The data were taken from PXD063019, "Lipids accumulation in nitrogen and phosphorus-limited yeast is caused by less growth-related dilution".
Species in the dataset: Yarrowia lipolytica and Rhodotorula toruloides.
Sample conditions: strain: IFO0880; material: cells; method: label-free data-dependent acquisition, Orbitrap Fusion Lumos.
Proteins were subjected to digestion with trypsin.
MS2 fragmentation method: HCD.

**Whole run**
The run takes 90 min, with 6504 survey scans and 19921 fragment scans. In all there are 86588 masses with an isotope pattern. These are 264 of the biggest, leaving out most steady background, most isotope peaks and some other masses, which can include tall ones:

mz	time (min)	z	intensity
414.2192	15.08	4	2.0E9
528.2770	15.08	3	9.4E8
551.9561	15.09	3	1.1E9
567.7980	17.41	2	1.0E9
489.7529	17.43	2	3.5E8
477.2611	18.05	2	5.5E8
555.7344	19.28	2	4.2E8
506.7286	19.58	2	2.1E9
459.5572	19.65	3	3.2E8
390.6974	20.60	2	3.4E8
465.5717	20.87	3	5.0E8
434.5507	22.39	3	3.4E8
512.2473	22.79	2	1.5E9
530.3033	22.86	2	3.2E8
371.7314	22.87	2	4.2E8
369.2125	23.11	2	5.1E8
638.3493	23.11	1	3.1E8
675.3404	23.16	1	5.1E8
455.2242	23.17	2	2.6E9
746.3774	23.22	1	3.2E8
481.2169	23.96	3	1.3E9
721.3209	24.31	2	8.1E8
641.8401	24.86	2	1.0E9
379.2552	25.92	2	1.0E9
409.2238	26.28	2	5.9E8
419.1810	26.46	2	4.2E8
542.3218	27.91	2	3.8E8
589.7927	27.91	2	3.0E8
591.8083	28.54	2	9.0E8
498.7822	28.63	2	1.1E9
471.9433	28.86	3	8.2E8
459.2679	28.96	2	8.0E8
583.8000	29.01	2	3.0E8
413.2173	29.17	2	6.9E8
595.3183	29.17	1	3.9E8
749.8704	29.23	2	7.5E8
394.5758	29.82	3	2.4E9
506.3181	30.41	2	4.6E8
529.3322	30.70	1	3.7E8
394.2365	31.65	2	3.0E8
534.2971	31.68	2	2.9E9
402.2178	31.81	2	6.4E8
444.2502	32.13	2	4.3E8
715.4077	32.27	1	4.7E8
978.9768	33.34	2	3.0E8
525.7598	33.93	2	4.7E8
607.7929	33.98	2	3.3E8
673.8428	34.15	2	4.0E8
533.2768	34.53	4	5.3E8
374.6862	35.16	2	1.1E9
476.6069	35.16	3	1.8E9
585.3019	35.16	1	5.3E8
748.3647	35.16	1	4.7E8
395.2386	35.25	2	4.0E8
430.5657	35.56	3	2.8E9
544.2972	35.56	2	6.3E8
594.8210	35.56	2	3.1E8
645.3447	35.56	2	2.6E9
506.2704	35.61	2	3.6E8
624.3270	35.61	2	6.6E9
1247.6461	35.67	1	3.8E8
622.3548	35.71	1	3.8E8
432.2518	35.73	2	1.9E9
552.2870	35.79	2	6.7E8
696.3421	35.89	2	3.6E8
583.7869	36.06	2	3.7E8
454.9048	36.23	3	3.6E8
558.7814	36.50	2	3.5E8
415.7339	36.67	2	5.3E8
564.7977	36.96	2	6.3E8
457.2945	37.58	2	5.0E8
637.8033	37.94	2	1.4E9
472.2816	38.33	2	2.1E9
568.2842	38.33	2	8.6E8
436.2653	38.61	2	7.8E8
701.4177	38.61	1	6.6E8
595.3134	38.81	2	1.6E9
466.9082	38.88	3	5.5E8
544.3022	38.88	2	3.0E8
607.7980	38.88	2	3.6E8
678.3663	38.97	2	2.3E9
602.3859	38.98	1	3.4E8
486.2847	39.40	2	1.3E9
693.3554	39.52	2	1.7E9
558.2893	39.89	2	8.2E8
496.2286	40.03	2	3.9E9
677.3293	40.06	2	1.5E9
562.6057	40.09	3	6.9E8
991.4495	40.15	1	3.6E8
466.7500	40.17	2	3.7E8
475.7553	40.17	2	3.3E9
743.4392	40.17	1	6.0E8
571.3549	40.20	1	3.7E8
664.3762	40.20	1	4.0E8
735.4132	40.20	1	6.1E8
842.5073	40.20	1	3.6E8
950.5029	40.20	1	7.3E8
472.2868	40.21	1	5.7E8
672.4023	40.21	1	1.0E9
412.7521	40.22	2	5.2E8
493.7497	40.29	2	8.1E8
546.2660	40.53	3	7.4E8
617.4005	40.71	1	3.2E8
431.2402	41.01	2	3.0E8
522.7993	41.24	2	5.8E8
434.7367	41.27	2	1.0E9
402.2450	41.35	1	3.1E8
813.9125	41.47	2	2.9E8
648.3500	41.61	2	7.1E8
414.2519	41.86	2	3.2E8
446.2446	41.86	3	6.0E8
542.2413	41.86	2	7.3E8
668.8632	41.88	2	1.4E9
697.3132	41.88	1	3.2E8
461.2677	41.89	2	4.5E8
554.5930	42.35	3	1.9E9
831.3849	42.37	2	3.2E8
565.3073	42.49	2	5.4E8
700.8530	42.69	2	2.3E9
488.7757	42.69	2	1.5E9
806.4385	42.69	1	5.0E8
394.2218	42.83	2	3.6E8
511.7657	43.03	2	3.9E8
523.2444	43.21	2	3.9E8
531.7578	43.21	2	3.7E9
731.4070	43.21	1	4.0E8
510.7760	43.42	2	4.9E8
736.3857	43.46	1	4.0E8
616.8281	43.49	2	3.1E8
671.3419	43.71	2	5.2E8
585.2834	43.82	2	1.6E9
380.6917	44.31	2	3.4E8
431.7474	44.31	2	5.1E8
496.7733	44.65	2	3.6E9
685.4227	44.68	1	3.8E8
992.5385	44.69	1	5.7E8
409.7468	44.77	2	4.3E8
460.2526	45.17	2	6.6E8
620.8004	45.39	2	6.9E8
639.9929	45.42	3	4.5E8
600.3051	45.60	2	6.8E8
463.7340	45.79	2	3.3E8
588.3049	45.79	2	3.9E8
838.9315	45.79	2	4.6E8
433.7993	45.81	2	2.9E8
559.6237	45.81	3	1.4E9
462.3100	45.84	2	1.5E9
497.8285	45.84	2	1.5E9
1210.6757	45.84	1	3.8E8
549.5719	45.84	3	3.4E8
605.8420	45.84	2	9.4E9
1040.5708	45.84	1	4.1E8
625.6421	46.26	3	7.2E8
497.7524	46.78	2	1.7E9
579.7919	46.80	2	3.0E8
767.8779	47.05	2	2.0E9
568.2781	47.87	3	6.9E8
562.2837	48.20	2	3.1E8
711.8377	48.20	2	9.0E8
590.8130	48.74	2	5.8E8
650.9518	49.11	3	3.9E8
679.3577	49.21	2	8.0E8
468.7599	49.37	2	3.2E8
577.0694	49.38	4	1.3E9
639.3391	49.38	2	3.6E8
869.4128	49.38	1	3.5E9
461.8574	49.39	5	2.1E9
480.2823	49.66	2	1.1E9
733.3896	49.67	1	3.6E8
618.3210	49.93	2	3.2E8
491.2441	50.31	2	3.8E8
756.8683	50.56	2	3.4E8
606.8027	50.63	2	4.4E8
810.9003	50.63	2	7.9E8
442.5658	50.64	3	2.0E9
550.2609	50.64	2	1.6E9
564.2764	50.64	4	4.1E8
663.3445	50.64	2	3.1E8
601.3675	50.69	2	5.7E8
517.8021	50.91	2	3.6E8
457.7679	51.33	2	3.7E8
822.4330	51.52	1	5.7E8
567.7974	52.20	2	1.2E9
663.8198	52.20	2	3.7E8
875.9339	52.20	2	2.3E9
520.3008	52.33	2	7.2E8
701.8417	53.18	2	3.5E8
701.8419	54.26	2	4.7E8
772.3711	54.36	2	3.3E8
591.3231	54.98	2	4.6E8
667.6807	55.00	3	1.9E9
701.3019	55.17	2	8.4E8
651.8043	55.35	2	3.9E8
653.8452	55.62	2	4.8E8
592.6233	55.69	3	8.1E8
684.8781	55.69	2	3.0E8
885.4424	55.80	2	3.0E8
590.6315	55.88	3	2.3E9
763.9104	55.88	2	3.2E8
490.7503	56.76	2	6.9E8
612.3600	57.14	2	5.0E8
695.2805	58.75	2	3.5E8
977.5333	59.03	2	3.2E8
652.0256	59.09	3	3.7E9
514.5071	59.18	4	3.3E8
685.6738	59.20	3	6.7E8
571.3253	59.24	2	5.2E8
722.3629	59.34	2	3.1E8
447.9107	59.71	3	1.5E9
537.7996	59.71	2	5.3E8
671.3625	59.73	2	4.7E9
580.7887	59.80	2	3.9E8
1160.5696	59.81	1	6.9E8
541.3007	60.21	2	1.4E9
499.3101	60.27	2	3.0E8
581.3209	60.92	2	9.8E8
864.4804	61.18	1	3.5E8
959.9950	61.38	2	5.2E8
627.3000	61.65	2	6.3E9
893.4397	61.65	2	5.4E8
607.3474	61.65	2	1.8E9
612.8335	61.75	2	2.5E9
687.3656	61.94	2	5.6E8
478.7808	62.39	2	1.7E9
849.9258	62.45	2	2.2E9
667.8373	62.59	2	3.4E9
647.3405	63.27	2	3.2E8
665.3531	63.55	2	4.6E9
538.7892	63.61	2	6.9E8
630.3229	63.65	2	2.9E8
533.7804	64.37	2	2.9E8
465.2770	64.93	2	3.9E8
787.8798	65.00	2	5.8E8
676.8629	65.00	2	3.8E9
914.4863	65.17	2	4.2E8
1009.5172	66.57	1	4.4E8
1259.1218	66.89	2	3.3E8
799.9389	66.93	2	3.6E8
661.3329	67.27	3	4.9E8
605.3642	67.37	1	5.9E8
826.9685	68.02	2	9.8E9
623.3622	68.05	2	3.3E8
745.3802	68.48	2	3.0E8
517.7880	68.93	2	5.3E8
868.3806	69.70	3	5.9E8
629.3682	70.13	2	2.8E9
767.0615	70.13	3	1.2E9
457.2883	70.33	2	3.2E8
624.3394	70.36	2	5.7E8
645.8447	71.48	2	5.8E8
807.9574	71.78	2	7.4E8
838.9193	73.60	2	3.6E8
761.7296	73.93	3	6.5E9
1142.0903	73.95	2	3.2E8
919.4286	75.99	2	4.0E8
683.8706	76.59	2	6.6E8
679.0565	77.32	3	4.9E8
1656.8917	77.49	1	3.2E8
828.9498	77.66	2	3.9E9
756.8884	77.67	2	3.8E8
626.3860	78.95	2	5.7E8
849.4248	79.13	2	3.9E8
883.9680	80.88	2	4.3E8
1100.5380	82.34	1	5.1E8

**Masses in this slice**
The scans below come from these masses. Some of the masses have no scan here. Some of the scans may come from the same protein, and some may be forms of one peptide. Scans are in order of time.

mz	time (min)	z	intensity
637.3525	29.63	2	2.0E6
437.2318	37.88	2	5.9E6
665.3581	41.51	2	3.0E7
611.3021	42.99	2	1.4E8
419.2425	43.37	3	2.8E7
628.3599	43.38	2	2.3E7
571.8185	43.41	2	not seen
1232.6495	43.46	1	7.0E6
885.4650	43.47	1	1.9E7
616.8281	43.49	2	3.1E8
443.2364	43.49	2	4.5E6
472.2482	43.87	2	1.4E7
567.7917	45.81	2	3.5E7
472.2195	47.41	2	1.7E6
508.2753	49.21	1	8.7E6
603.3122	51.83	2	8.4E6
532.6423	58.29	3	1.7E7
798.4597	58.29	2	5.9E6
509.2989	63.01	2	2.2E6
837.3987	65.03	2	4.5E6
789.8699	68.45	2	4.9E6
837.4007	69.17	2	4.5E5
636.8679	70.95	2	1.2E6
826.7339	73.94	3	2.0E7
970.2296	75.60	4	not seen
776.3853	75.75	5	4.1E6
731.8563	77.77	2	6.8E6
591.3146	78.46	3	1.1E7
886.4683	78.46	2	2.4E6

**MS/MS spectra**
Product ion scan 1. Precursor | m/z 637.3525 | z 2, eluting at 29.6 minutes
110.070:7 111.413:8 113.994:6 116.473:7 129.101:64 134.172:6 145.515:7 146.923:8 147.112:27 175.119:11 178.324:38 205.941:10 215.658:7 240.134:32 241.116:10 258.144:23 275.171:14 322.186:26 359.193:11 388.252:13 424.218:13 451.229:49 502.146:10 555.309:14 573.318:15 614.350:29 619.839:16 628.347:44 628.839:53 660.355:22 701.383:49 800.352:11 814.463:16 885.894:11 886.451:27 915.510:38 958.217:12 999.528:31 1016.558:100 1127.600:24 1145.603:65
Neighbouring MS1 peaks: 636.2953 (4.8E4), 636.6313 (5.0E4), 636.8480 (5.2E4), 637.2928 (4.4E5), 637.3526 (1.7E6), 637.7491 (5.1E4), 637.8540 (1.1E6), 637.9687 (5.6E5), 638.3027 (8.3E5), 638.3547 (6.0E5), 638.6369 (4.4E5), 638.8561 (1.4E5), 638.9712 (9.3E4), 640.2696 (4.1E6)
Suggested sequence: KETTLSPELQK (confidence 0.99)
Source protein: P-loop containing nucleoside triphosphate hydrolase protein (FGENESH: predicted gene_2.154, A0A0K3C5Z9)
Interpreted peaks:
y1-H2O: 129.101
y1: 147.112
b2-H2O: 240.134
b2-NH3: 241.116
b2: 258.144
y2: 275.171
b3: 359.193
y3: 388.252
b5-H2O: 555.309
b5: 573.318
y5: 614.350
prec-H2O(2+): 628.347
prec-NH3(2+): 628.839
b6: 660.355
y6: 701.383
y7: 814.463
b8: 886.451
y8: 915.510
b9: 999.528
y9: 1016.558
b10: 1127.600
y10: 1145.603

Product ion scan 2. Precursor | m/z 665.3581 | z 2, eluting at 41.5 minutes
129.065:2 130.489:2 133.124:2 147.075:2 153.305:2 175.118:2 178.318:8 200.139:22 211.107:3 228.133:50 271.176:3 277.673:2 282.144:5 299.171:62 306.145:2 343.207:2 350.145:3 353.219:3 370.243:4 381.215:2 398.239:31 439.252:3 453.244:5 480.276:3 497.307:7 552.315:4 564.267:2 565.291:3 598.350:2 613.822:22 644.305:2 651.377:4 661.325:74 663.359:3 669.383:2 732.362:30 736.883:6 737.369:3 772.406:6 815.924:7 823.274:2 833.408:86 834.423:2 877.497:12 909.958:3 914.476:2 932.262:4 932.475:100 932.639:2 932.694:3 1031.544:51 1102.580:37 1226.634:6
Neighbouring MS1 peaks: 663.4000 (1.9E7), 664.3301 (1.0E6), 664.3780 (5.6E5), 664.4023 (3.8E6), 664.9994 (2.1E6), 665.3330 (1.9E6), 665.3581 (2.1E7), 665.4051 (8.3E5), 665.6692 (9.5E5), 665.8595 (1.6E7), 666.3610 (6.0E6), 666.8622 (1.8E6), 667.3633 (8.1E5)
Suggested sequence: NLAVVTAPGSTGSR (confidence 0.99)
Source protein: Uncharacterized protein (FGENESH: predicted gene_17.113, A0A0K3CP54)
Interpreted peaks:
y1: 175.118
a2: 200.139
b2-NH3: 211.107
b2: 228.133
a3: 271.176
b3-NH3: 282.144
b3: 299.171
a4: 370.243
b4-NH3: 381.215
b4: 398.239
b5-NH3: 480.276
b5: 497.307
y6: 564.267
b6: 598.350
b7-H2O: 651.377
y7: 661.325
y8: 732.362
y9: 833.408
y10: 932.475
y11: 1031.544
y12: 1102.580

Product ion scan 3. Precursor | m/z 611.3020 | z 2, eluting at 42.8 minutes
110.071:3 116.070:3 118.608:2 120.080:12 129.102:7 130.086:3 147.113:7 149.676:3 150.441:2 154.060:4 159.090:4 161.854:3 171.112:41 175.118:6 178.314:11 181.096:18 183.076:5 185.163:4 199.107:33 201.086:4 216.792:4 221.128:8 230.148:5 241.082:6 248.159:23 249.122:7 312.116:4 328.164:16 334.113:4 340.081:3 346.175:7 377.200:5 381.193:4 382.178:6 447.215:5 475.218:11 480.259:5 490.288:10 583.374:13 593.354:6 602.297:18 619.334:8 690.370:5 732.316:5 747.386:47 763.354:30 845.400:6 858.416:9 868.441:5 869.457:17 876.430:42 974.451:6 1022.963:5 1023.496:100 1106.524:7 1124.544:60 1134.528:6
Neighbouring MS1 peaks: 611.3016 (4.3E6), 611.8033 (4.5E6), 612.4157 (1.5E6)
Suggested sequence: PTFEGAELETK (confidence 0.99)
Source protein: BY PROTMAP: gi|472588334|gb|EMS25806.1| lupus La protein [Rhodosporidium toruloides NP11] gi|647396121|emb|CDR38144.1| RHTO0S03e04522g1_1 [Rhodosporidium toruloides] (FGENESH: predicted gene_1.683, A0A0K3C894)
Interpreted peaks:
imm F: 120.080
y1-H2O: 129.102
y1-NH3: 130.086
y1: 147.113
a2: 171.112
b2-H2O: 181.096
int. AE-H2O: 183.076
b2: 199.107
int. AE: 201.086
int. TF-CO: 221.128
y2-H2O: 230.148
y2: 248.159
int. TF: 249.122
b3-H2O: 328.164
b3: 346.175
y3: 377.200
b4: 475.218
y4: 490.288
prec-H2O(2+): 602.297
y5: 619.334
y6: 690.370
b7: 732.316
y7: 747.386
b8: 845.400
y8-H2O: 858.416
y8: 876.430
b9: 974.451
y9: 1023.496
y10-H2O: 1106.524
y10: 1124.544

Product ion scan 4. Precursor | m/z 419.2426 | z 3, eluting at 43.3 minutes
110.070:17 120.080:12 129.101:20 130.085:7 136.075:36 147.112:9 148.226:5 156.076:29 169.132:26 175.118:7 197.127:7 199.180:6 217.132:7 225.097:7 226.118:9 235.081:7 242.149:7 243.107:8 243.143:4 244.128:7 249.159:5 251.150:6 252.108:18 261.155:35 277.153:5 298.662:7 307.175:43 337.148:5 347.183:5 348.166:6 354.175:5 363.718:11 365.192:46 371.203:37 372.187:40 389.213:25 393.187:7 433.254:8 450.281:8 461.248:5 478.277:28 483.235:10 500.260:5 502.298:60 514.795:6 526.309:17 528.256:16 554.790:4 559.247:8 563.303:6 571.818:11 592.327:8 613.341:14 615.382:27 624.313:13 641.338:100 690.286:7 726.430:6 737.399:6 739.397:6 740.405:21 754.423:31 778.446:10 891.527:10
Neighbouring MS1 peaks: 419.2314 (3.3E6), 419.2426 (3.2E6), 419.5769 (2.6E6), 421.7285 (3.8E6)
Suggested sequence: LNHLYLIQNK (confidence 0.99)
Source protein: Protein phosphatase 1 regulatory subunit 7 (FGENESH: predicted gene_8.81, A0A0K3CIQ9)
Interpreted peaks:
imm H: 110.070
y1-H2O: 129.101
y1-NH3: 130.085
imm Y: 136.075
y1: 147.112
int. IQ: 242.149
int. QN: 243.107
y2-H2O: 243.143
y2-NH3: 244.128
int. LY-CO: 249.159
int. HL: 251.150
int. NH: 252.108
y2: 261.155
int. LY: 277.153
b3-H2O: 347.183
b3-NH3: 348.166
b3: 365.192
y3-H2O: 371.203
y3-NH3: 372.187
y3: 389.213
a4: 450.281
b4-NH3: 461.248
b4: 478.277
y4: 502.298
y8(2+): 514.795
int. NHLY: 528.256
y9-NH3(2+): 563.303
y9(2+): 571.818
a5: 613.341
y5: 615.382
b5-NH3: 624.313
b5: 641.338
a6: 726.430
b6-NH3: 737.399
b6: 754.423
y6: 778.446
y7: 891.527

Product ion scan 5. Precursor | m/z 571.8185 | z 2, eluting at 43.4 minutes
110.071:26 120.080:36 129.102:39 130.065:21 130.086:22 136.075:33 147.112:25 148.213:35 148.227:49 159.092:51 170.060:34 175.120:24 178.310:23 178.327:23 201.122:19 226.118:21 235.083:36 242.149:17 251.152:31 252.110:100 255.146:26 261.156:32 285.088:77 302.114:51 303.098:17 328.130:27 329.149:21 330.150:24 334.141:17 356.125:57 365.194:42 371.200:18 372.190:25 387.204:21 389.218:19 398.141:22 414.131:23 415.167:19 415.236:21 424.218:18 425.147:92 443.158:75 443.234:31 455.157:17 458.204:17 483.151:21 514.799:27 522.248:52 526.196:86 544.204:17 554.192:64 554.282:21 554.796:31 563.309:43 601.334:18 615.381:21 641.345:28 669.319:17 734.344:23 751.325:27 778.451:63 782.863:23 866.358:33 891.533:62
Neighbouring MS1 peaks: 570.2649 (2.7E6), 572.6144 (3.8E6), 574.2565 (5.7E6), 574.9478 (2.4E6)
Relative to scan 4, the neutral mass is about 113.08 Da lighter. Shared peaks include scan 4's y1, y2, y3, y5, y6, y7 and y8(2+). Shifted by that mass: scan 4's b3 to 252.110 (b2 here), b4 to 365.194 (b3 here), b6 to 641.345 (b5 here).
Suggested sequence: NHLYLIQNK (confidence 0.99)
Source protein: Protein phosphatase 1 regulatory subunit 7 (FGENESH: predicted gene_8.81, A0A0K3CIQ9)
Interpreted peaks:
imm H: 110.071
y1-H2O: 129.102
y1-NH3: 130.086
imm Y: 136.075
y1: 147.112
b2-NH3: 235.083
b2: 252.110
y2: 261.156
b3: 365.194
y3-NH3: 372.190
y3: 389.218
y8(2+): 514.799
prec-NH3(2+): 563.309
y5: 615.381
b5: 641.345
y6: 778.451
y7: 891.533

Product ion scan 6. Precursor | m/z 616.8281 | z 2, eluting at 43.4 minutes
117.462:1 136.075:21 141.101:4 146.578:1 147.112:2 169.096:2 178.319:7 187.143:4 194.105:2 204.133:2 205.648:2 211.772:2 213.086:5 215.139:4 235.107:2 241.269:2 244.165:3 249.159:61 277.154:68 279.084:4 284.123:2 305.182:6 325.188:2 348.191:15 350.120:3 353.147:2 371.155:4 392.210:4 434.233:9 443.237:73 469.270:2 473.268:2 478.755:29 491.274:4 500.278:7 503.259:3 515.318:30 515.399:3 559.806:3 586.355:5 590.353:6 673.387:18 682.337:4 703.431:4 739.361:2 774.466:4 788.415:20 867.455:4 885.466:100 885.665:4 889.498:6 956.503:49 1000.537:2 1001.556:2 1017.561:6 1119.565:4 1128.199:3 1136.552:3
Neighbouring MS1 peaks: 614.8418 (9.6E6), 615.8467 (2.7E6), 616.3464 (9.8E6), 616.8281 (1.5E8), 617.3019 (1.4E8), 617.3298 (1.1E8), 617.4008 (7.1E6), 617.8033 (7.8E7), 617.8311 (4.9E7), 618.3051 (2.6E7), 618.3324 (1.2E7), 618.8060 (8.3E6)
Suggested sequence: LYAPDSAPITGK (confidence 0.99)
Source protein: BY PROTMAP: gi|472588334|gb|EMS25806.1| lupus La protein [Rhodosporidium toruloides NP11] gi|647396121|emb|CDR38144.1| RHTO0S03e04522g1_1 [Rhodosporidium toruloides] (FGENESH: predicted gene_1.683, A0A0K3C894)
Interpreted peaks:
imm Y: 136.075
int. AP-CO: 141.101
y1: 147.112
int. AP: 169.096
int. IT-CO: 187.143
y2: 204.133
int. PD: 213.086
int. IT: 215.139
int. YA: 235.107
a2: 249.159
b2: 277.154
int. APD: 284.123
y3: 305.182
b3: 348.191
int. APDS: 371.155
y9-H2O(2+): 434.233
y9(2+): 443.237
y10(2+): 478.755
y5: 515.318
y6: 586.355
y7: 673.387
y8: 788.415
y9-H2O: 867.455
y9: 885.466
y10: 956.503
y11: 1119.565

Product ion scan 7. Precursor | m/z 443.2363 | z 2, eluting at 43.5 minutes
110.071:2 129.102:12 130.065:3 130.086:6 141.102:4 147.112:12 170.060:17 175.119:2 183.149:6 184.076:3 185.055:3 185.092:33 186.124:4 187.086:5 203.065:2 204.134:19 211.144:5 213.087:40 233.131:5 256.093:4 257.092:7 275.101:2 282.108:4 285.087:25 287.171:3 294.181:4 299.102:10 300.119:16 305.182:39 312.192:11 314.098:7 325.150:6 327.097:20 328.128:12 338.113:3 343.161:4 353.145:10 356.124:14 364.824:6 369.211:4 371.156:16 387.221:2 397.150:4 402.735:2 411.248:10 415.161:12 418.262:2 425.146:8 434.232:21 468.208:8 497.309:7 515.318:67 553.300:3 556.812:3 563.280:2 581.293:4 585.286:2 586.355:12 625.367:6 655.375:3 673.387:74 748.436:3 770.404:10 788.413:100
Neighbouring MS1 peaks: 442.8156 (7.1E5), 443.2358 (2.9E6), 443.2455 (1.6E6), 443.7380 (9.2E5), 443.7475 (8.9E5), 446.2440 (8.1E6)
Against scan 6, this peptide measures about 347.18 Da lighter. The two peak together, so the shorter may have broken off the longer in the ion source. Recurring here: that scan's y1, y2, y3, y5, y6, y7 and y8.
Suggested sequence: PDSAPITGK (confidence 0.99)
Source protein: BY PROTMAP: gi|472588334|gb|EMS25806.1| lupus La protein [Rhodosporidium toruloides NP11] gi|647396121|emb|CDR38144.1| RHTO0S03e04522g1_1 [Rhodosporidium toruloides] (FGENESH: predicted gene_1.683, A0A0K3C894)
Interpreted peaks:
y1-H2O: 129.102
y1-NH3: 130.086
y1: 147.112
int. PI-CO: 183.149
int. DS-H2O: 185.055
a2: 185.092
y2-H2O: 186.124
int. DS: 203.065
y2: 204.134
int. PI: 211.144
b2: 213.087
b3-H2O: 282.108
y3-H2O: 287.171
int. PIT-H2O: 294.181
b3: 300.119
y3: 305.182
int. PIT: 312.192
a4: 343.161
b4-H2O: 353.145
int. SAPI: 369.211
b4: 371.156
y4: 418.262
prec-H2O(2+): 434.232
b5: 468.208
y5-H2O: 497.309
y5: 515.318
a6: 553.300
b6-H2O: 563.280
b6: 581.293
y6: 586.355
y7-H2O: 655.375
y7: 673.387
y8-H2O: 770.404
y8: 788.413

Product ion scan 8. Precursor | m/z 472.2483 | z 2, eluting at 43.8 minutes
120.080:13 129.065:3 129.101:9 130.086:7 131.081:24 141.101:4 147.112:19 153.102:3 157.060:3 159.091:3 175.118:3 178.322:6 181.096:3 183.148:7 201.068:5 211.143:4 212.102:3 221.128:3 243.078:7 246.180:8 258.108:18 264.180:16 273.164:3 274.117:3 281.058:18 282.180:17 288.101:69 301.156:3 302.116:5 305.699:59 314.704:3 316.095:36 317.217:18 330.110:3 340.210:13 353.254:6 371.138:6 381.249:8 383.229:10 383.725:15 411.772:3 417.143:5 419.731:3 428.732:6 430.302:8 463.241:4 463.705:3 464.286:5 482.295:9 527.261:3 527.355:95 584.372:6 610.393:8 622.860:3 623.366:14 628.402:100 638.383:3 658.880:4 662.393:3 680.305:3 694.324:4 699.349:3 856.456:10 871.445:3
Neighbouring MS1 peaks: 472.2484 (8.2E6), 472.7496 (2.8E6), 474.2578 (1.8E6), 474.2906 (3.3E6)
Suggested sequence: SC(nem)TPIAVK (confidence 0.99)
Source protein: guanosine-diphosphatase (FGENESH: predicted gene_11.102, A0A0K3CMQ3)
Interpreted peaks:
y1-H2O: 129.101
y1-NH3: 130.086
y1: 147.112
int. PI-CO: 183.148
int. PI: 211.143
y2: 246.180
y5(2+): 264.180
int. PIA: 282.180
a2: 288.101
int. C(nem)T-CO: 302.116
y6-H2O(2+): 305.699
y6(2+): 314.704
b2: 316.095
y3: 317.217
int. C(nem)T: 330.110
int. PIAV: 381.249
int. TPIA: 383.229
b3: 417.143
y7-H2O(2+): 419.731
y7(2+): 428.732
y4: 430.302
prec-H2O(2+): 463.241
y5: 527.355
y6-H2O: 610.393
y6: 628.402
b6-H2O: 680.305
y7: 856.456

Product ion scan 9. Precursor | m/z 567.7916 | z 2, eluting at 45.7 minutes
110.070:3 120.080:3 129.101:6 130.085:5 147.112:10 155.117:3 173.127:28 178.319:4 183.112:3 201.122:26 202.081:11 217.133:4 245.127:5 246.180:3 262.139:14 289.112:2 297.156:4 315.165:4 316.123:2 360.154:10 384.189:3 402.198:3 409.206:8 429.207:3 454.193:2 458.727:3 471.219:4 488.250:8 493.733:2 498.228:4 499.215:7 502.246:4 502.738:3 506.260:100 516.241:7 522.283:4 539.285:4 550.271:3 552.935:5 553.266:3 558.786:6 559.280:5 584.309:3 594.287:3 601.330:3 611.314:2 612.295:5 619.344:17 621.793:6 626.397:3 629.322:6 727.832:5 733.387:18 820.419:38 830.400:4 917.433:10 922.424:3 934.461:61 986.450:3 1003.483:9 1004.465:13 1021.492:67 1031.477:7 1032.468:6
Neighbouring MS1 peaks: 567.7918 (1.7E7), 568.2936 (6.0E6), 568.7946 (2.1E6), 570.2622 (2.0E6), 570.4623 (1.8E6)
Suggested sequence: LSNSNLPFDK (confidence 0.99)
Source protein: BY PROTMAP: gi|472588334|gb|EMS25806.1| lupus La protein [Rhodosporidium toruloides NP11] gi|647396121|emb|CDR38144.1| RHTO0S03e04522g1_1 [Rhodosporidium toruloides] (FGENESH: predicted gene_1.683, A0A0K3C894)
Interpreted peaks:
imm F: 120.080
y1-H2O: 129.101
y1-NH3: 130.085
y1: 147.112
a2: 173.127
b2-H2O: 183.112
b2: 201.122
int. SN: 202.081
int. PF-CO: 217.133
int. PF: 245.127
y2: 262.139
int. SNS: 289.112
b3-H2O: 297.156
b3: 315.165
int. NSN: 316.123
int. PFD: 360.154
b4-H2O: 384.189
b4: 402.198
y3: 409.206
int. NSNL: 429.207
y8-H2O(2+): 458.727
y4-H2O: 488.250
b5-H2O: 498.228
b5-NH3: 499.215
y9-H2O(2+): 502.246
y9-NH3(2+): 502.738
y4: 506.260
b5: 516.241
prec-H2O(2+): 558.786
prec-NH3(2+): 559.280
y5-H2O: 601.330
b6-H2O: 611.314
b6-NH3: 612.295
y5: 619.344
b6: 629.322
y6: 733.387
y7: 820.419
y8-NH3: 917.433
y8: 934.461
y9-H2O: 1003.483
y9-NH3: 1004.465
y9: 1021.492

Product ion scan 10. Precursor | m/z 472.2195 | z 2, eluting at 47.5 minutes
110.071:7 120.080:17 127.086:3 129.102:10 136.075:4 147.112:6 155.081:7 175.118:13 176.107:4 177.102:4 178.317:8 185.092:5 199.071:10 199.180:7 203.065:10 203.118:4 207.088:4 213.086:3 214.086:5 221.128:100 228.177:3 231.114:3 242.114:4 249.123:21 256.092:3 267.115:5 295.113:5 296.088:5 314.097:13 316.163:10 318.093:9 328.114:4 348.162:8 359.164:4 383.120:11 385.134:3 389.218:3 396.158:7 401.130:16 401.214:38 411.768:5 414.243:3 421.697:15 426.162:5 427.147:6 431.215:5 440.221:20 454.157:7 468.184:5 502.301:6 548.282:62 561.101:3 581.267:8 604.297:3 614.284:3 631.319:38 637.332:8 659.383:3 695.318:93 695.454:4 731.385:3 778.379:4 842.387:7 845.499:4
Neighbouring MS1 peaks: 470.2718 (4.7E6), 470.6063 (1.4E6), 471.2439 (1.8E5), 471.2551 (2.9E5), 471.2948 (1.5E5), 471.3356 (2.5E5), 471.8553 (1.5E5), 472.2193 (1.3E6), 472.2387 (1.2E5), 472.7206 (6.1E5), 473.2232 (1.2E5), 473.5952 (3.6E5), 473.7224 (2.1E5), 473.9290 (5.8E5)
Suggested sequence: TFM(ox)FPER (confidence 0.98)
Source protein: Adenosylmethionine decarboxylase (AAT19DRAFT_11217, A0A2S9ZXG7)
Interpreted peaks:
imm F: 120.080
y1: 175.118
a2: 221.128
b2-H2O: 231.114
b2: 249.123
int. FM(ox)-CO: 267.115
int. FM(ox): 295.113
y5-CH4SO(2+): 316.163
y5(2+): 348.162
b3: 396.158
y3: 401.214
y6(2+): 421.697
prec-CH4SO(2+): 440.221
y4: 548.282
y5-CH4SO: 631.319
y5: 695.318
y6: 842.387

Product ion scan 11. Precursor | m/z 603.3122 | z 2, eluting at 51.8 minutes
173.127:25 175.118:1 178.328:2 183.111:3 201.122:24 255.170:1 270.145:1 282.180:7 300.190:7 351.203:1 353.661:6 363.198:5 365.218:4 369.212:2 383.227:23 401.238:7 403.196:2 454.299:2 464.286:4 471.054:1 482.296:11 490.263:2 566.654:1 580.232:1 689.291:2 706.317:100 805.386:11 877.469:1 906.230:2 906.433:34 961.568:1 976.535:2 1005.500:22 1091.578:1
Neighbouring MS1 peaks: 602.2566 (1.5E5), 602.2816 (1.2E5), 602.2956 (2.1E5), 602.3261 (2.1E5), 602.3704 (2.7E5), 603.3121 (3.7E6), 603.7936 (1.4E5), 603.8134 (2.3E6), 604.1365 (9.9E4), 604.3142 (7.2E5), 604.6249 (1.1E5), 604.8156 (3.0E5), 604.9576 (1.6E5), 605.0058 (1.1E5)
Suggested sequence: SIVTVPMDTSR (confidence 0.99)
Source protein: Putative signal sequence binding protein (FGENESH: predicted gene_9.52, A0A0K3CK94)
Interpreted peaks:
a2: 173.127
y1: 175.118
b2-H2O: 183.111
b2: 201.122
b3-H2O: 282.180
b3: 300.190
y6(2+): 353.661
y3: 363.198
b4-H2O: 383.227
b4: 401.238
y7(2+): 403.196
b5-H2O: 482.296
y6-NH3: 689.291
y6: 706.317
y7: 805.386
y8: 906.433
y9: 1005.500

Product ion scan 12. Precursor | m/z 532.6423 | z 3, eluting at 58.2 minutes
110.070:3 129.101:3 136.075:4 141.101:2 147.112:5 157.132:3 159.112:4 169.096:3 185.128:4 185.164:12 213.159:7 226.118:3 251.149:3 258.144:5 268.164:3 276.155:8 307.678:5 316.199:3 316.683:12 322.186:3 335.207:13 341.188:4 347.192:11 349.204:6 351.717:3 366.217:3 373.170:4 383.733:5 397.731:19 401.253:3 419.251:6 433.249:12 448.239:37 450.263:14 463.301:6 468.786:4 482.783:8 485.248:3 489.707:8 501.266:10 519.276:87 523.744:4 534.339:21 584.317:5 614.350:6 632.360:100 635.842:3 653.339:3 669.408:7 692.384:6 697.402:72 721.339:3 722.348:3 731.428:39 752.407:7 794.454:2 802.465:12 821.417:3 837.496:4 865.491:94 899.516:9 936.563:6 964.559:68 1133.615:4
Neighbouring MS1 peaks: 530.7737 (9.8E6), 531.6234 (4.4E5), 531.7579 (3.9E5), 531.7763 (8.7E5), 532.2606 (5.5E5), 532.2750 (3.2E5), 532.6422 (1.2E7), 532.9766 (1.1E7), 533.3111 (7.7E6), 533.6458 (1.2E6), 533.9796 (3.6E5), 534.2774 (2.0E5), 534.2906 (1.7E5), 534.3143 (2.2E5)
Suggested sequence: LVIHAYPAVIATAEK (confidence 0.99)
Source protein: BY PROTMAP: gi|342321441|gb|EGU13375.1| putative Chloride channel [Rhodotorula glutinis ATCC 204091] (FGENESH: predicted gene_2.631, A0A0K3CEH9)
Interpreted peaks:
imm H: 110.070
y1-H2O: 129.101
imm Y: 136.075
int. PA-CO: 141.101
y1: 147.112
int. IA-CO: 157.132
int. PA: 169.096
int. IA: 185.128
a2: 185.164
b2: 213.159
int. IH: 251.149
y2-H2O: 258.144
int. PAV: 268.164
y2: 276.155
y6-H2O(2+): 307.678
y6(2+): 316.683
int. IHA: 322.186
y3: 347.192
b6(2+): 349.204
y7(2+): 366.217
int. ATAE: 373.170
b7(2+): 397.731
b8(2+): 433.249
y4: 448.239
y9(2+): 450.263
b4: 463.301
b9(2+): 482.783
int. IHAY: 485.248
y5-H2O: 501.266
y5: 519.276
b5: 534.339
y6-H2O: 614.350
y6: 632.360
y12(2+): 635.842
a6: 669.408
y13(2+): 692.384
b6: 697.402
y7: 731.428
b7: 794.454
y8: 802.465
a8: 837.496
b8: 865.491
y9: 899.516
a9: 936.563
b9: 964.559
y11: 1133.615

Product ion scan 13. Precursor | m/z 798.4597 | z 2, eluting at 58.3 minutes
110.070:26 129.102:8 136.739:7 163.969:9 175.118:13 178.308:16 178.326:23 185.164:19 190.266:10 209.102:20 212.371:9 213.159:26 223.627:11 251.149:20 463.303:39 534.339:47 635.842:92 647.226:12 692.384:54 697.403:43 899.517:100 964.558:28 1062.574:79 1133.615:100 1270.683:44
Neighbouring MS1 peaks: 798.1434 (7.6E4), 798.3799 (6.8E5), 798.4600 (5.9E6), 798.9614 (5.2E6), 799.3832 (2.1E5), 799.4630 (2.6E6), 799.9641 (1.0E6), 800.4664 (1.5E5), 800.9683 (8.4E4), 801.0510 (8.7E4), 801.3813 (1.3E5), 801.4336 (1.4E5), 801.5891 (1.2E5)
The same neutral mass as scan 12, in a different charge state and at about the same time. Shared peaks include that scan's b4, b5, b6, b9, y9, y11, y12(2+) and y13(2+).
Suggested sequence: LVIHAYPAVIATAEK (confidence 0.90)
Source protein: BY PROTMAP: gi|342321441|gb|EGU13375.1| putative Chloride channel [Rhodotorula glutinis ATCC 204091] (FGENESH: predicted gene_2.631, A0A0K3CEH9)
Interpreted peaks:
imm H: 110.070
y1-H2O: 129.102
a2: 185.164
int. HA: 209.102
b2: 213.159
int. IH: 251.149
b4: 463.303
b5: 534.339
y12(2+): 635.842
y13(2+): 692.384
b6: 697.403
y9: 899.517
b9: 964.558
y10: 1062.574
y11: 1133.615
y12: 1270.683

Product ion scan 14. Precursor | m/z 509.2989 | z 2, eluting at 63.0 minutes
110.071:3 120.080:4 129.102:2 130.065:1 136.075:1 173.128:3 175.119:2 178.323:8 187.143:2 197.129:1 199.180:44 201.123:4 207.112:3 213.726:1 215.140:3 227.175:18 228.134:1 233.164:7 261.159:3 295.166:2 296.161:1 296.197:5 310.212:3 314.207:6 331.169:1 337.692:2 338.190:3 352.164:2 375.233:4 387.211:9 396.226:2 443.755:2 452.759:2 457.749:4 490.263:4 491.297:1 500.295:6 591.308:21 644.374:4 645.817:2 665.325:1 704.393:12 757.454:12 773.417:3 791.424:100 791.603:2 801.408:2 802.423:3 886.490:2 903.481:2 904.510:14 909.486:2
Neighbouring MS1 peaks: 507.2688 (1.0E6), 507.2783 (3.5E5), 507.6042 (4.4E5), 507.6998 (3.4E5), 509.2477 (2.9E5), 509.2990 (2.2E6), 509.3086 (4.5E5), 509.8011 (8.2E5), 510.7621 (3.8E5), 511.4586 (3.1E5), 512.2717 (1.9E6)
Suggested sequence: LLSLTDSLR (confidence 0.98)
Source protein: Autophagy-related protein 16 (FGENESH: predicted gene_6.48, A0A0K3CFG5)
Interpreted peaks:
int. LS-CO: 173.128
y1: 175.119
int. LT-CO: 187.143
int. LT-H2O: 197.129
a2: 199.180
int. LS: 201.123
int. LT: 215.140
b2: 227.175
y5(2+): 296.161
b3-H2O: 296.197
b3: 314.207
y3: 375.233
y7-H2O(2+): 387.211
y8-H2O(2+): 443.755
y8(2+): 452.759
y4: 490.263
prec-H2O(2+): 500.295
y5: 591.308
y6: 704.393
y7-H2O: 773.417
y7: 791.424
y8: 904.510

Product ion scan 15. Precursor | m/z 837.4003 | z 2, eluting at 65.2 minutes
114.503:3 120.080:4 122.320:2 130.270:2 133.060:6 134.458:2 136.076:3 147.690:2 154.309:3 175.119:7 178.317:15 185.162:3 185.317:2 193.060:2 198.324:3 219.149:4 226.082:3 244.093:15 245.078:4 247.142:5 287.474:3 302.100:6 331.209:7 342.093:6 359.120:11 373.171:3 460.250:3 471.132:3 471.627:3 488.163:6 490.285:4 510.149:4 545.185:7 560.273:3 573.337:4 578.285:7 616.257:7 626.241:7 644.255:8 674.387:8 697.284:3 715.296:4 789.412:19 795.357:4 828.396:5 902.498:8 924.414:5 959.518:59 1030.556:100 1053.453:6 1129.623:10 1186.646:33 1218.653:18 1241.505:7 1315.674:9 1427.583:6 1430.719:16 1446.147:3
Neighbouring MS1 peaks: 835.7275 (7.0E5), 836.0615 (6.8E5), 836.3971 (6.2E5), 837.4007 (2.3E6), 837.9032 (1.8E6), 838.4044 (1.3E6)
Suggested sequence: DQDEGVAGLDTIEGVR (confidence 0.99)
Source protein: Adenosylmethionine decarboxylase (AAT19DRAFT_11217, A0A2S9ZXG7)
Interpreted peaks:
y1: 175.119
b2-H2O: 226.082
b2: 244.093
int. DE: 245.078
int. DEG: 302.100
y3: 331.209
b3-NH3: 342.093
b3: 359.120
y4: 460.250
b4-NH3: 471.132
b4: 488.163
b5: 545.185
y5: 573.337
a6: 616.257
b6-H2O: 626.241
b6: 644.255
y6: 674.387
b7-H2O: 697.284
b7: 715.296
y7: 789.412
prec-H2O(2+): 828.396
y8: 902.498
y9: 959.518
y10: 1030.556
y11: 1129.623
y12: 1186.646
y14: 1430.719

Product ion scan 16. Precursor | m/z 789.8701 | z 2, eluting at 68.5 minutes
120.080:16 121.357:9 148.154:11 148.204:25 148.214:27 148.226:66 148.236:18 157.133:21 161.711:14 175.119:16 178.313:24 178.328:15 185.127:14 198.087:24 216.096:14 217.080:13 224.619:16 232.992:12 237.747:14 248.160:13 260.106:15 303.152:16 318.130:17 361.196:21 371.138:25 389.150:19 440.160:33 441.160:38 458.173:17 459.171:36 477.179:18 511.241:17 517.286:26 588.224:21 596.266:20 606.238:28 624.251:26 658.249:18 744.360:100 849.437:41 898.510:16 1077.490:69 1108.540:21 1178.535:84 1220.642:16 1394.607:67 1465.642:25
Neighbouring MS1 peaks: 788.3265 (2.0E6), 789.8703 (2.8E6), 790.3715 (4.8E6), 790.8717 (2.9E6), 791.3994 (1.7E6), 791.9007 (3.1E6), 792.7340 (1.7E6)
Suggested sequence: IASETC(nem)GFQGVWR (confidence 0.99)
Source protein: Adenosylmethionine decarboxylase (AAT19DRAFT_11217, A0A2S9ZXG7)
Interpreted peaks:
imm F: 120.080
a2: 157.133
y1: 175.119
b2: 185.127
int. SET: 318.130
y2: 361.196
y4: 517.286
y7: 849.437
y8: 1077.490
y9: 1178.535
y11: 1394.607
y12: 1465.642

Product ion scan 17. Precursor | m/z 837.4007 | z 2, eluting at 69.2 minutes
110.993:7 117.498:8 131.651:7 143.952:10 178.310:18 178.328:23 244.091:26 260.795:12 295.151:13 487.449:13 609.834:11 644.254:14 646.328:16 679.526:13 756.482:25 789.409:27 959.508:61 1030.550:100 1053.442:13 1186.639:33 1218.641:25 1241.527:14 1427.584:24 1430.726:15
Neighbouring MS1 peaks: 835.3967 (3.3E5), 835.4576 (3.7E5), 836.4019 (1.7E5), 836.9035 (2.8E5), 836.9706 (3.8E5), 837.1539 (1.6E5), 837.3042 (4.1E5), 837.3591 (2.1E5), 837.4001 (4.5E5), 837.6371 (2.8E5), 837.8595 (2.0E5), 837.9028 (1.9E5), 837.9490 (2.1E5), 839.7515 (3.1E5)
The same precursor as scan 15, but 4 min later. The peaks in common include that scan's b2, b6, y7, y9, y10, y12 and y14.
Suggested sequence: DQDEGVAGLDTIEGVR (confidence 0.90)
Source protein: Adenosylmethionine decarboxylase (AAT19DRAFT_11217, A0A2S9ZXG7)
Interpreted peaks:
b2: 244.091
b6: 644.254
y7: 789.409
y9: 959.508
y10: 1030.550
y12: 1186.639
y14: 1430.726

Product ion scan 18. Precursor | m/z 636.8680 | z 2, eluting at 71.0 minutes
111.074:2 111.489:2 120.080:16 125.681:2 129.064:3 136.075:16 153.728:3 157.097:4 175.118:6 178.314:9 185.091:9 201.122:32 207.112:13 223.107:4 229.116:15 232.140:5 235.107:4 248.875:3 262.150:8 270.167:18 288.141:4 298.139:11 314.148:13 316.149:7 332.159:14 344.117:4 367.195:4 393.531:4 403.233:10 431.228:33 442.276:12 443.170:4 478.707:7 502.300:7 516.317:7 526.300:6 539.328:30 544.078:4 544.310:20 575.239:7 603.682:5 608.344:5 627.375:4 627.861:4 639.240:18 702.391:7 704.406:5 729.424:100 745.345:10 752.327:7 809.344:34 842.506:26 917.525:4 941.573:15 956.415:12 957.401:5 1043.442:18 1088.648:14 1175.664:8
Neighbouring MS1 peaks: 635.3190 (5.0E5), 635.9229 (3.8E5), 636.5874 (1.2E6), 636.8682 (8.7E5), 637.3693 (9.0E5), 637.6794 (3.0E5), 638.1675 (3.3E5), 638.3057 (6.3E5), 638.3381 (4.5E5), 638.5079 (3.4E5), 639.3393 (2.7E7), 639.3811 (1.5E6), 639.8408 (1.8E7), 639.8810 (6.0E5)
Suggested sequence: PSFVIPTAIATR (confidence 0.99)
Source protein: RHTO0S03e00914g1_1 (RHTO0S_03e00914g, A0A061ALA4)
Interpreted peaks:
imm F: 120.080
a2: 157.097
y1: 175.118
b2: 185.091
int. SF-CO: 207.112
int. SF: 235.107
b3-H2O: 314.148
b3: 332.159
a4: 403.233
b4: 431.228
y4-H2O: 442.276
a5: 516.317
b5-H2O: 526.300
b5: 544.310
prec-H2O(2+): 627.861
y7: 729.424
y8: 842.506
y9: 941.573
y10: 1088.648
y11: 1175.664

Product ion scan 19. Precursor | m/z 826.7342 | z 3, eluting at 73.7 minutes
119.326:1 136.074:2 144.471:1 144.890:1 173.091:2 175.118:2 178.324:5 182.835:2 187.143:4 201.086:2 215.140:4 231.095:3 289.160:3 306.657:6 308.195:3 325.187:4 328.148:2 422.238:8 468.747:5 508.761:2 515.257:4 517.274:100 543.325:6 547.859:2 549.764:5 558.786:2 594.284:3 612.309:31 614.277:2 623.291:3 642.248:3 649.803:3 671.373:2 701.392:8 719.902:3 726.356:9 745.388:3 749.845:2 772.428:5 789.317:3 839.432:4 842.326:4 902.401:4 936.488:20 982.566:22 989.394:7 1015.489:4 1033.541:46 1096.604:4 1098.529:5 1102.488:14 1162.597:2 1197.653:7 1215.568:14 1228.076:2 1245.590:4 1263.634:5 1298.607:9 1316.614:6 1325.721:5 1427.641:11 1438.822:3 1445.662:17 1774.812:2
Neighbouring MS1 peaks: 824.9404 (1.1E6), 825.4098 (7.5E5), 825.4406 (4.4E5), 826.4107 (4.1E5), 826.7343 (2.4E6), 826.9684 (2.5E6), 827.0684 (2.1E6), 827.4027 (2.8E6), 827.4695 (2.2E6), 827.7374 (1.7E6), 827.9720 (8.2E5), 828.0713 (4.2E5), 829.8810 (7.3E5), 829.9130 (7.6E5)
Suggested sequence: AEPEDHYFLLTEPPLNPPENR (confidence 0.99)
Source protein: RHTO0S03e00914g1_1 (RHTO0S_03e00914g, A0A061ALA4)
Interpreted peaks:
imm Y: 136.074
a2: 173.091
y1: 175.118
b2: 201.086
int. TE: 231.095
y2: 289.160
y5(2+): 306.657
int. PPL: 308.195
int. PLN: 325.187
int. TEP: 328.148
int. PPLN: 422.238
y8(2+): 468.747
y9-NH3(2+): 508.761
y4: 515.257
y9(2+): 517.274
y5: 612.309
int. PEDHY: 642.248
b11-H2O(2+): 649.803
y6: 726.356
int. PEDHYF: 789.317
y7: 839.432
b7: 842.326
y8: 936.488
b8: 989.394
y9: 1033.541
b9: 1102.488
y10: 1162.597
b10: 1215.568
y11: 1263.634
b11-H2O: 1298.607
b11: 1316.614
b12-H2O: 1427.641
b12: 1445.662
Probably co-isolated: TILGATNPLASAPGTIR/2 at m/z 826.97, with b2 215.140, y5 543.325, b7 671.373, y7 701.392, y8 772.428, y10 982.566, y11 1096.604, y12 1197.653, y14 1325.721

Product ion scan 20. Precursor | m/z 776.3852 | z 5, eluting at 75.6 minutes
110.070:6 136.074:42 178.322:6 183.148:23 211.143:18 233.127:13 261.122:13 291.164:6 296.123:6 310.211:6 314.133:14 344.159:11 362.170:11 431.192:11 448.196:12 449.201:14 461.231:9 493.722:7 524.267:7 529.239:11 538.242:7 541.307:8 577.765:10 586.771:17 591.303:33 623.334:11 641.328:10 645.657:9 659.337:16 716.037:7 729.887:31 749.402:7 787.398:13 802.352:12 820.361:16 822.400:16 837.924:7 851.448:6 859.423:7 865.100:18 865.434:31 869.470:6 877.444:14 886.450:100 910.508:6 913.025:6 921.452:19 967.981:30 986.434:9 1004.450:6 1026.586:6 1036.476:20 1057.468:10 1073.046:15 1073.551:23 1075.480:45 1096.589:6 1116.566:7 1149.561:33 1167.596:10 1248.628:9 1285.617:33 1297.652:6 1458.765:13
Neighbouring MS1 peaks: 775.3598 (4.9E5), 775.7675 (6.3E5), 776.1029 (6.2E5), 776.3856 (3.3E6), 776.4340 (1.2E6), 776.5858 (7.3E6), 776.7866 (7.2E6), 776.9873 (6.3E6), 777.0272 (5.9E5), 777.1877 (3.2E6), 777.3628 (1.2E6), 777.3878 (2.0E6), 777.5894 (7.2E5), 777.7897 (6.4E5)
Suggested sequence: FYHPSSTPSAPIPYTSPLYPTDPLVIDGDAHHLGSK (confidence 0.99)
Source protein: Adenosylmethionine decarboxylase (AAT19DRAFT_11217, A0A2S9ZXG7)
Interpreted peaks:
imm H: 110.070
imm Y: 136.074
int. PI-CO: 183.148
int. PI: 211.143
int. PY-CO: 233.127
int. PY: 261.122
y3: 291.164
int. PTD-H2O: 296.123
int. PLV: 310.211
int. PTD: 314.133
int. PYT-H2O: 344.159
int. PYT: 362.170
b3: 448.196
int. PYTS: 449.201
y9(2+): 461.231
b9-H2O(2+): 493.722
int. PTDPL: 524.267
b10-H2O(2+): 529.239
b10(2+): 538.242
y5: 541.307
b11-H2O(2+): 577.765
b11(2+): 586.771
y17(3+): 591.303
int. PTDPLV: 623.334
y18(3+): 645.657
int. PIPYTS: 659.337
y14(2+): 729.887
y7: 749.402
y15(2+): 787.398
b7-H2O: 802.352
b7: 820.361
y16(2+): 837.924
y24(3+): 865.100
y24(3+) iso1: 865.434
y17-H2O(2+): 877.444
y17(2+): 886.450
y9: 921.452
y18(2+): 967.981
b9-H2O: 986.434
b9: 1004.450
y10: 1036.476
b10-H2O: 1057.468
y20(2+): 1073.046
y20(2+) iso1: 1073.551
b10: 1075.480
y21(2+): 1116.566
y11: 1149.561
y12: 1248.628
b12: 1285.617
y14: 1458.765

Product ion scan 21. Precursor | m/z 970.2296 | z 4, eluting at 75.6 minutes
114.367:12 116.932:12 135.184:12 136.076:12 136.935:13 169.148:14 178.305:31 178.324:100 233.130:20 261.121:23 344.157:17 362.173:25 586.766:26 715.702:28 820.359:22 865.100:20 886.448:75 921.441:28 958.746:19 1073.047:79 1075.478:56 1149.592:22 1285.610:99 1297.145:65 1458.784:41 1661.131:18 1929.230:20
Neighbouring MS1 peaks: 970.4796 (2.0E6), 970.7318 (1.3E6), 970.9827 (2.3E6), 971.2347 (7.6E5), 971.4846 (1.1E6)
Same neutral mass as scan 20, at another charge and at about the same time. Shared peaks include that scan's b7, b10, b11(2+), b12, y9, y17(2+), y20(2+) and y24(3+).
Suggested sequence: FYHPSSTPSAPIPYTSPLYPTDPLVIDGDAHHLGSK (confidence 0.60) / other (confidence 0.40)
Source protein: Adenosylmethionine decarboxylase (AAT19DRAFT_11217, A0A2S9ZXG7), if the peptide is right
Interpreted peaks:
imm Y: 136.076
int. PY: 261.121
b11(2+): 586.766
y20(3+): 715.702
b7: 820.359
y24(3+): 865.100
y17(2+): 886.448
y9: 921.441
y20(2+): 1073.047
b10: 1075.478
b12: 1285.610
y24(2+): 1297.145

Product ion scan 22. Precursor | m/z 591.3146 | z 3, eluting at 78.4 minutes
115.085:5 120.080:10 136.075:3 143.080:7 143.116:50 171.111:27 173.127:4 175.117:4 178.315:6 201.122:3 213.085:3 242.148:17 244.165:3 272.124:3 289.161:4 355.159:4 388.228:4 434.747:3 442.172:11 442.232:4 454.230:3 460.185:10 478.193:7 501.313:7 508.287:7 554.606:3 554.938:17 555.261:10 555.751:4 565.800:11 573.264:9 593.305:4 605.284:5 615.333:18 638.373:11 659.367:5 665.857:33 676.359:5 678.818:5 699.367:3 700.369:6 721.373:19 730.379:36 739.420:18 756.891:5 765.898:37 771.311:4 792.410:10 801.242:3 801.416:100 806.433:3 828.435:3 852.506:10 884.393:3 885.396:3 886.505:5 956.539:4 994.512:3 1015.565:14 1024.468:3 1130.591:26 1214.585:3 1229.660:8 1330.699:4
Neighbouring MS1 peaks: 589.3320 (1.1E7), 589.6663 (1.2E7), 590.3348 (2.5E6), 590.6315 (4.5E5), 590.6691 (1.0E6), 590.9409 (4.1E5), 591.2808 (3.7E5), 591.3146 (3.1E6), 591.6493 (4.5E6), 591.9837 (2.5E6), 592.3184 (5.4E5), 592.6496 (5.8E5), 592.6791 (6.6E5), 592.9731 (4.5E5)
Suggested sequence: AVAAETVDYLTHLVNR (confidence 0.99)
Source protein: Proteophosphoglycan ppg4 (FGENESH: predicted gene_2.498, A0A0K3C9A7)
Interpreted peaks:
int. AA-CO: 115.085
imm Y: 136.075
int. AA: 143.080
a2: 143.116
b2: 171.111
int. TV-CO: 173.127
y1: 175.117
int. TV: 201.122
b3: 242.148
int. AAE: 272.124
y2: 289.161
y3: 388.228
b5: 442.232
y4: 501.313
y8(2+): 508.287
y9(2+): 565.800
y10(2+): 615.333
y5: 638.373
y11(2+): 665.857
y12-H2O(2+): 721.373
y12(2+): 730.379
y6: 739.420
y13-H2O(2+): 756.891
y13(2+): 765.898
y14-H2O(2+): 792.410
y14(2+): 801.416
y7: 852.506
y8: 1015.565
y9: 1130.591
y10: 1229.660
y11: 1330.699

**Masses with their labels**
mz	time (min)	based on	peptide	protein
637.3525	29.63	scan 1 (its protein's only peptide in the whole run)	KETTLSPELQK	P-loop containing nucleoside triphosphate hydrolase protein (A0A0K3C5Z9) (rests on one peptide)
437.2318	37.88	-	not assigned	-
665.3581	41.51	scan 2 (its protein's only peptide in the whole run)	NLAVVTAPGSTGSR	Uncharacterized protein (A0A0K3CP54) (rests on one peptide)
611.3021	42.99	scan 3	PTFEGAELETK	BY PROTMAP: gi|472588334|gb|EMS25806.1| lupus La protein [Rhodosporidium toruloides NP11] gi|647396121|emb|CDR38144.1| RHTO0S03e04522g1_1 [Rhodosporidium toruloides] (A0A0K3C894)
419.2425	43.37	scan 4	LNHLYLIQNK	Protein phosphatase 1 regulatory subunit 7 (A0A0K3CIQ9)
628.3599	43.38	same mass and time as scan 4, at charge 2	LNHLYLIQNK	Protein phosphatase 1 regulatory subunit 7 (A0A0K3CIQ9)
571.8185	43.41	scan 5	NHLYLIQNK	Protein phosphatase 1 regulatory subunit 7 (A0A0K3CIQ9)
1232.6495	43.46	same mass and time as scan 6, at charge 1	LYAPDSAPITGK	BY PROTMAP: gi|472588334|gb|EMS25806.1| lupus La protein [Rhodosporidium toruloides NP11] gi|647396121|emb|CDR38144.1| RHTO0S03e04522g1_1 [Rhodosporidium toruloides] (A0A0K3C894)
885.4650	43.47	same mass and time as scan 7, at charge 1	PDSAPITGK	BY PROTMAP: gi|472588334|gb|EMS25806.1| lupus La protein [Rhodosporidium toruloides NP11] gi|647396121|emb|CDR38144.1| RHTO0S03e04522g1_1 [Rhodosporidium toruloides] (A0A0K3C894)
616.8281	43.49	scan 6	LYAPDSAPITGK	BY PROTMAP: gi|472588334|gb|EMS25806.1| lupus La protein [Rhodosporidium toruloides NP11] gi|647396121|emb|CDR38144.1| RHTO0S03e04522g1_1 [Rhodosporidium toruloides] (A0A0K3C894)
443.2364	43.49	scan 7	PDSAPITGK	BY PROTMAP: gi|472588334|gb|EMS25806.1| lupus La protein [Rhodosporidium toruloides NP11] gi|647396121|emb|CDR38144.1| RHTO0S03e04522g1_1 [Rhodosporidium toruloides] (A0A0K3C894)
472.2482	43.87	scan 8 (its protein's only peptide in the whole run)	SC(nem)TPIAVK	guanosine-diphosphatase (A0A0K3CMQ3) (rests on one peptide)
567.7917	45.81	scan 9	LSNSNLPFDK	BY PROTMAP: gi|472588334|gb|EMS25806.1| lupus La protein [Rhodosporidium toruloides NP11] gi|647396121|emb|CDR38144.1| RHTO0S03e04522g1_1 [Rhodosporidium toruloides] (A0A0K3C894)
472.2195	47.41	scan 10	TFM(ox)FPER	Adenosylmethionine decarboxylase (A0A2S9ZXG7)
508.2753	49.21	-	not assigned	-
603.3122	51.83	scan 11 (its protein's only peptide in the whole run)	SIVTVPMDTSR	Putative signal sequence binding protein (A0A0K3CK94) (rests on one peptide)
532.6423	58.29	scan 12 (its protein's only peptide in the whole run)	LVIHAYPAVIATAEK	BY PROTMAP: gi|342321441|gb|EGU13375.1| putative Chloride channel [Rhodotorula glutinis ATCC 204091] (A0A0K3CEH9) (rests on one peptide)
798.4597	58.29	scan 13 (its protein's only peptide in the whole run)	LVIHAYPAVIATAEK	BY PROTMAP: gi|342321441|gb|EGU13375.1| putative Chloride channel [Rhodotorula glutinis ATCC 204091] (A0A0K3CEH9) (rests on one peptide)
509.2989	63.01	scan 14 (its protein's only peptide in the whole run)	LLSLTDSLR	Autophagy-related protein 16 (A0A0K3CFG5) (rests on one peptide)
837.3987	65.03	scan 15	DQDEGVAGLDTIEGVR	Adenosylmethionine decarboxylase (A0A2S9ZXG7)
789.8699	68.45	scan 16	IASETC(nem)GFQGVWR	Adenosylmethionine decarboxylase (A0A2S9ZXG7)
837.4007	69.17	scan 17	DQDEGVAGLDTIEGVR	Adenosylmethionine decarboxylase (A0A2S9ZXG7)
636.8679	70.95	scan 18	PSFVIPTAIATR	RHTO0S03e00914g1_1 (A0A061ALA4)
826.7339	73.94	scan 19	AEPEDHYFLLTEPPLNPPENR	RHTO0S03e00914g1_1 (A0A061ALA4)
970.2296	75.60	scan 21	FYHPSSTPSAPIPYTSPLYPTDPLVIDGDAHHLGSK (uncertain)	Adenosylmethionine decarboxylase (A0A2S9ZXG7), if the peptide is right
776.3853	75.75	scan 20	FYHPSSTPSAPIPYTSPLYPTDPLVIDGDAHHLGSK	Adenosylmethionine decarboxylase (A0A2S9ZXG7)
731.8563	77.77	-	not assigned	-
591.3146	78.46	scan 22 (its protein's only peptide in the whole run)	AVAAETVDYLTHLVNR	Proteophosphoglycan ppg4 (A0A0K3C9A7) (rests on one peptide)
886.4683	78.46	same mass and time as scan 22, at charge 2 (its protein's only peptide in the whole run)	AVAAETVDYLTHLVNR	Proteophosphoglycan ppg4 (A0A0K3C9A7) (rests on one peptide)

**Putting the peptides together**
- Scans 3, 6, 7 and 9: 4 peptides of BY PROTMAP: gi|472588334|gb|EMS25806.1| lupus La protein [Rhodosporidium toruloides NP11] gi|647396121|emb|CDR38144.1| RHTO0S03e04522g1_1 [Rhodosporidium toruloides] (FGENESH: predicted gene_1.683, A0A0K3C894). These scans cover residues 23-32, 239-249 and 261-272 of its 565 residues.
- Scans 4 and 5: 2 peptides of Protein phosphatase 1 regulatory subunit 7 (FGENESH: predicted gene_8.81, A0A0K3CIQ9). These scans cover residues 282-291 of its 480 residues.
- Scans 10, 15, 16, 17 and 20: 4 peptides of Adenosylmethionine decarboxylase (AAT19DRAFT_11217, A0A2S9ZXG7). These scans cover residues 136-148, 155-161, 287-322 and 391-406 of its 497 residues. Scan 21 may belong here too.
- Scans 18 and 19: 2 peptides of RHTO0S03e00914g1_1 (RHTO0S_03e00914g, A0A061ALA4). These scans cover residues 26-37 and 118-138 of its 435 residues.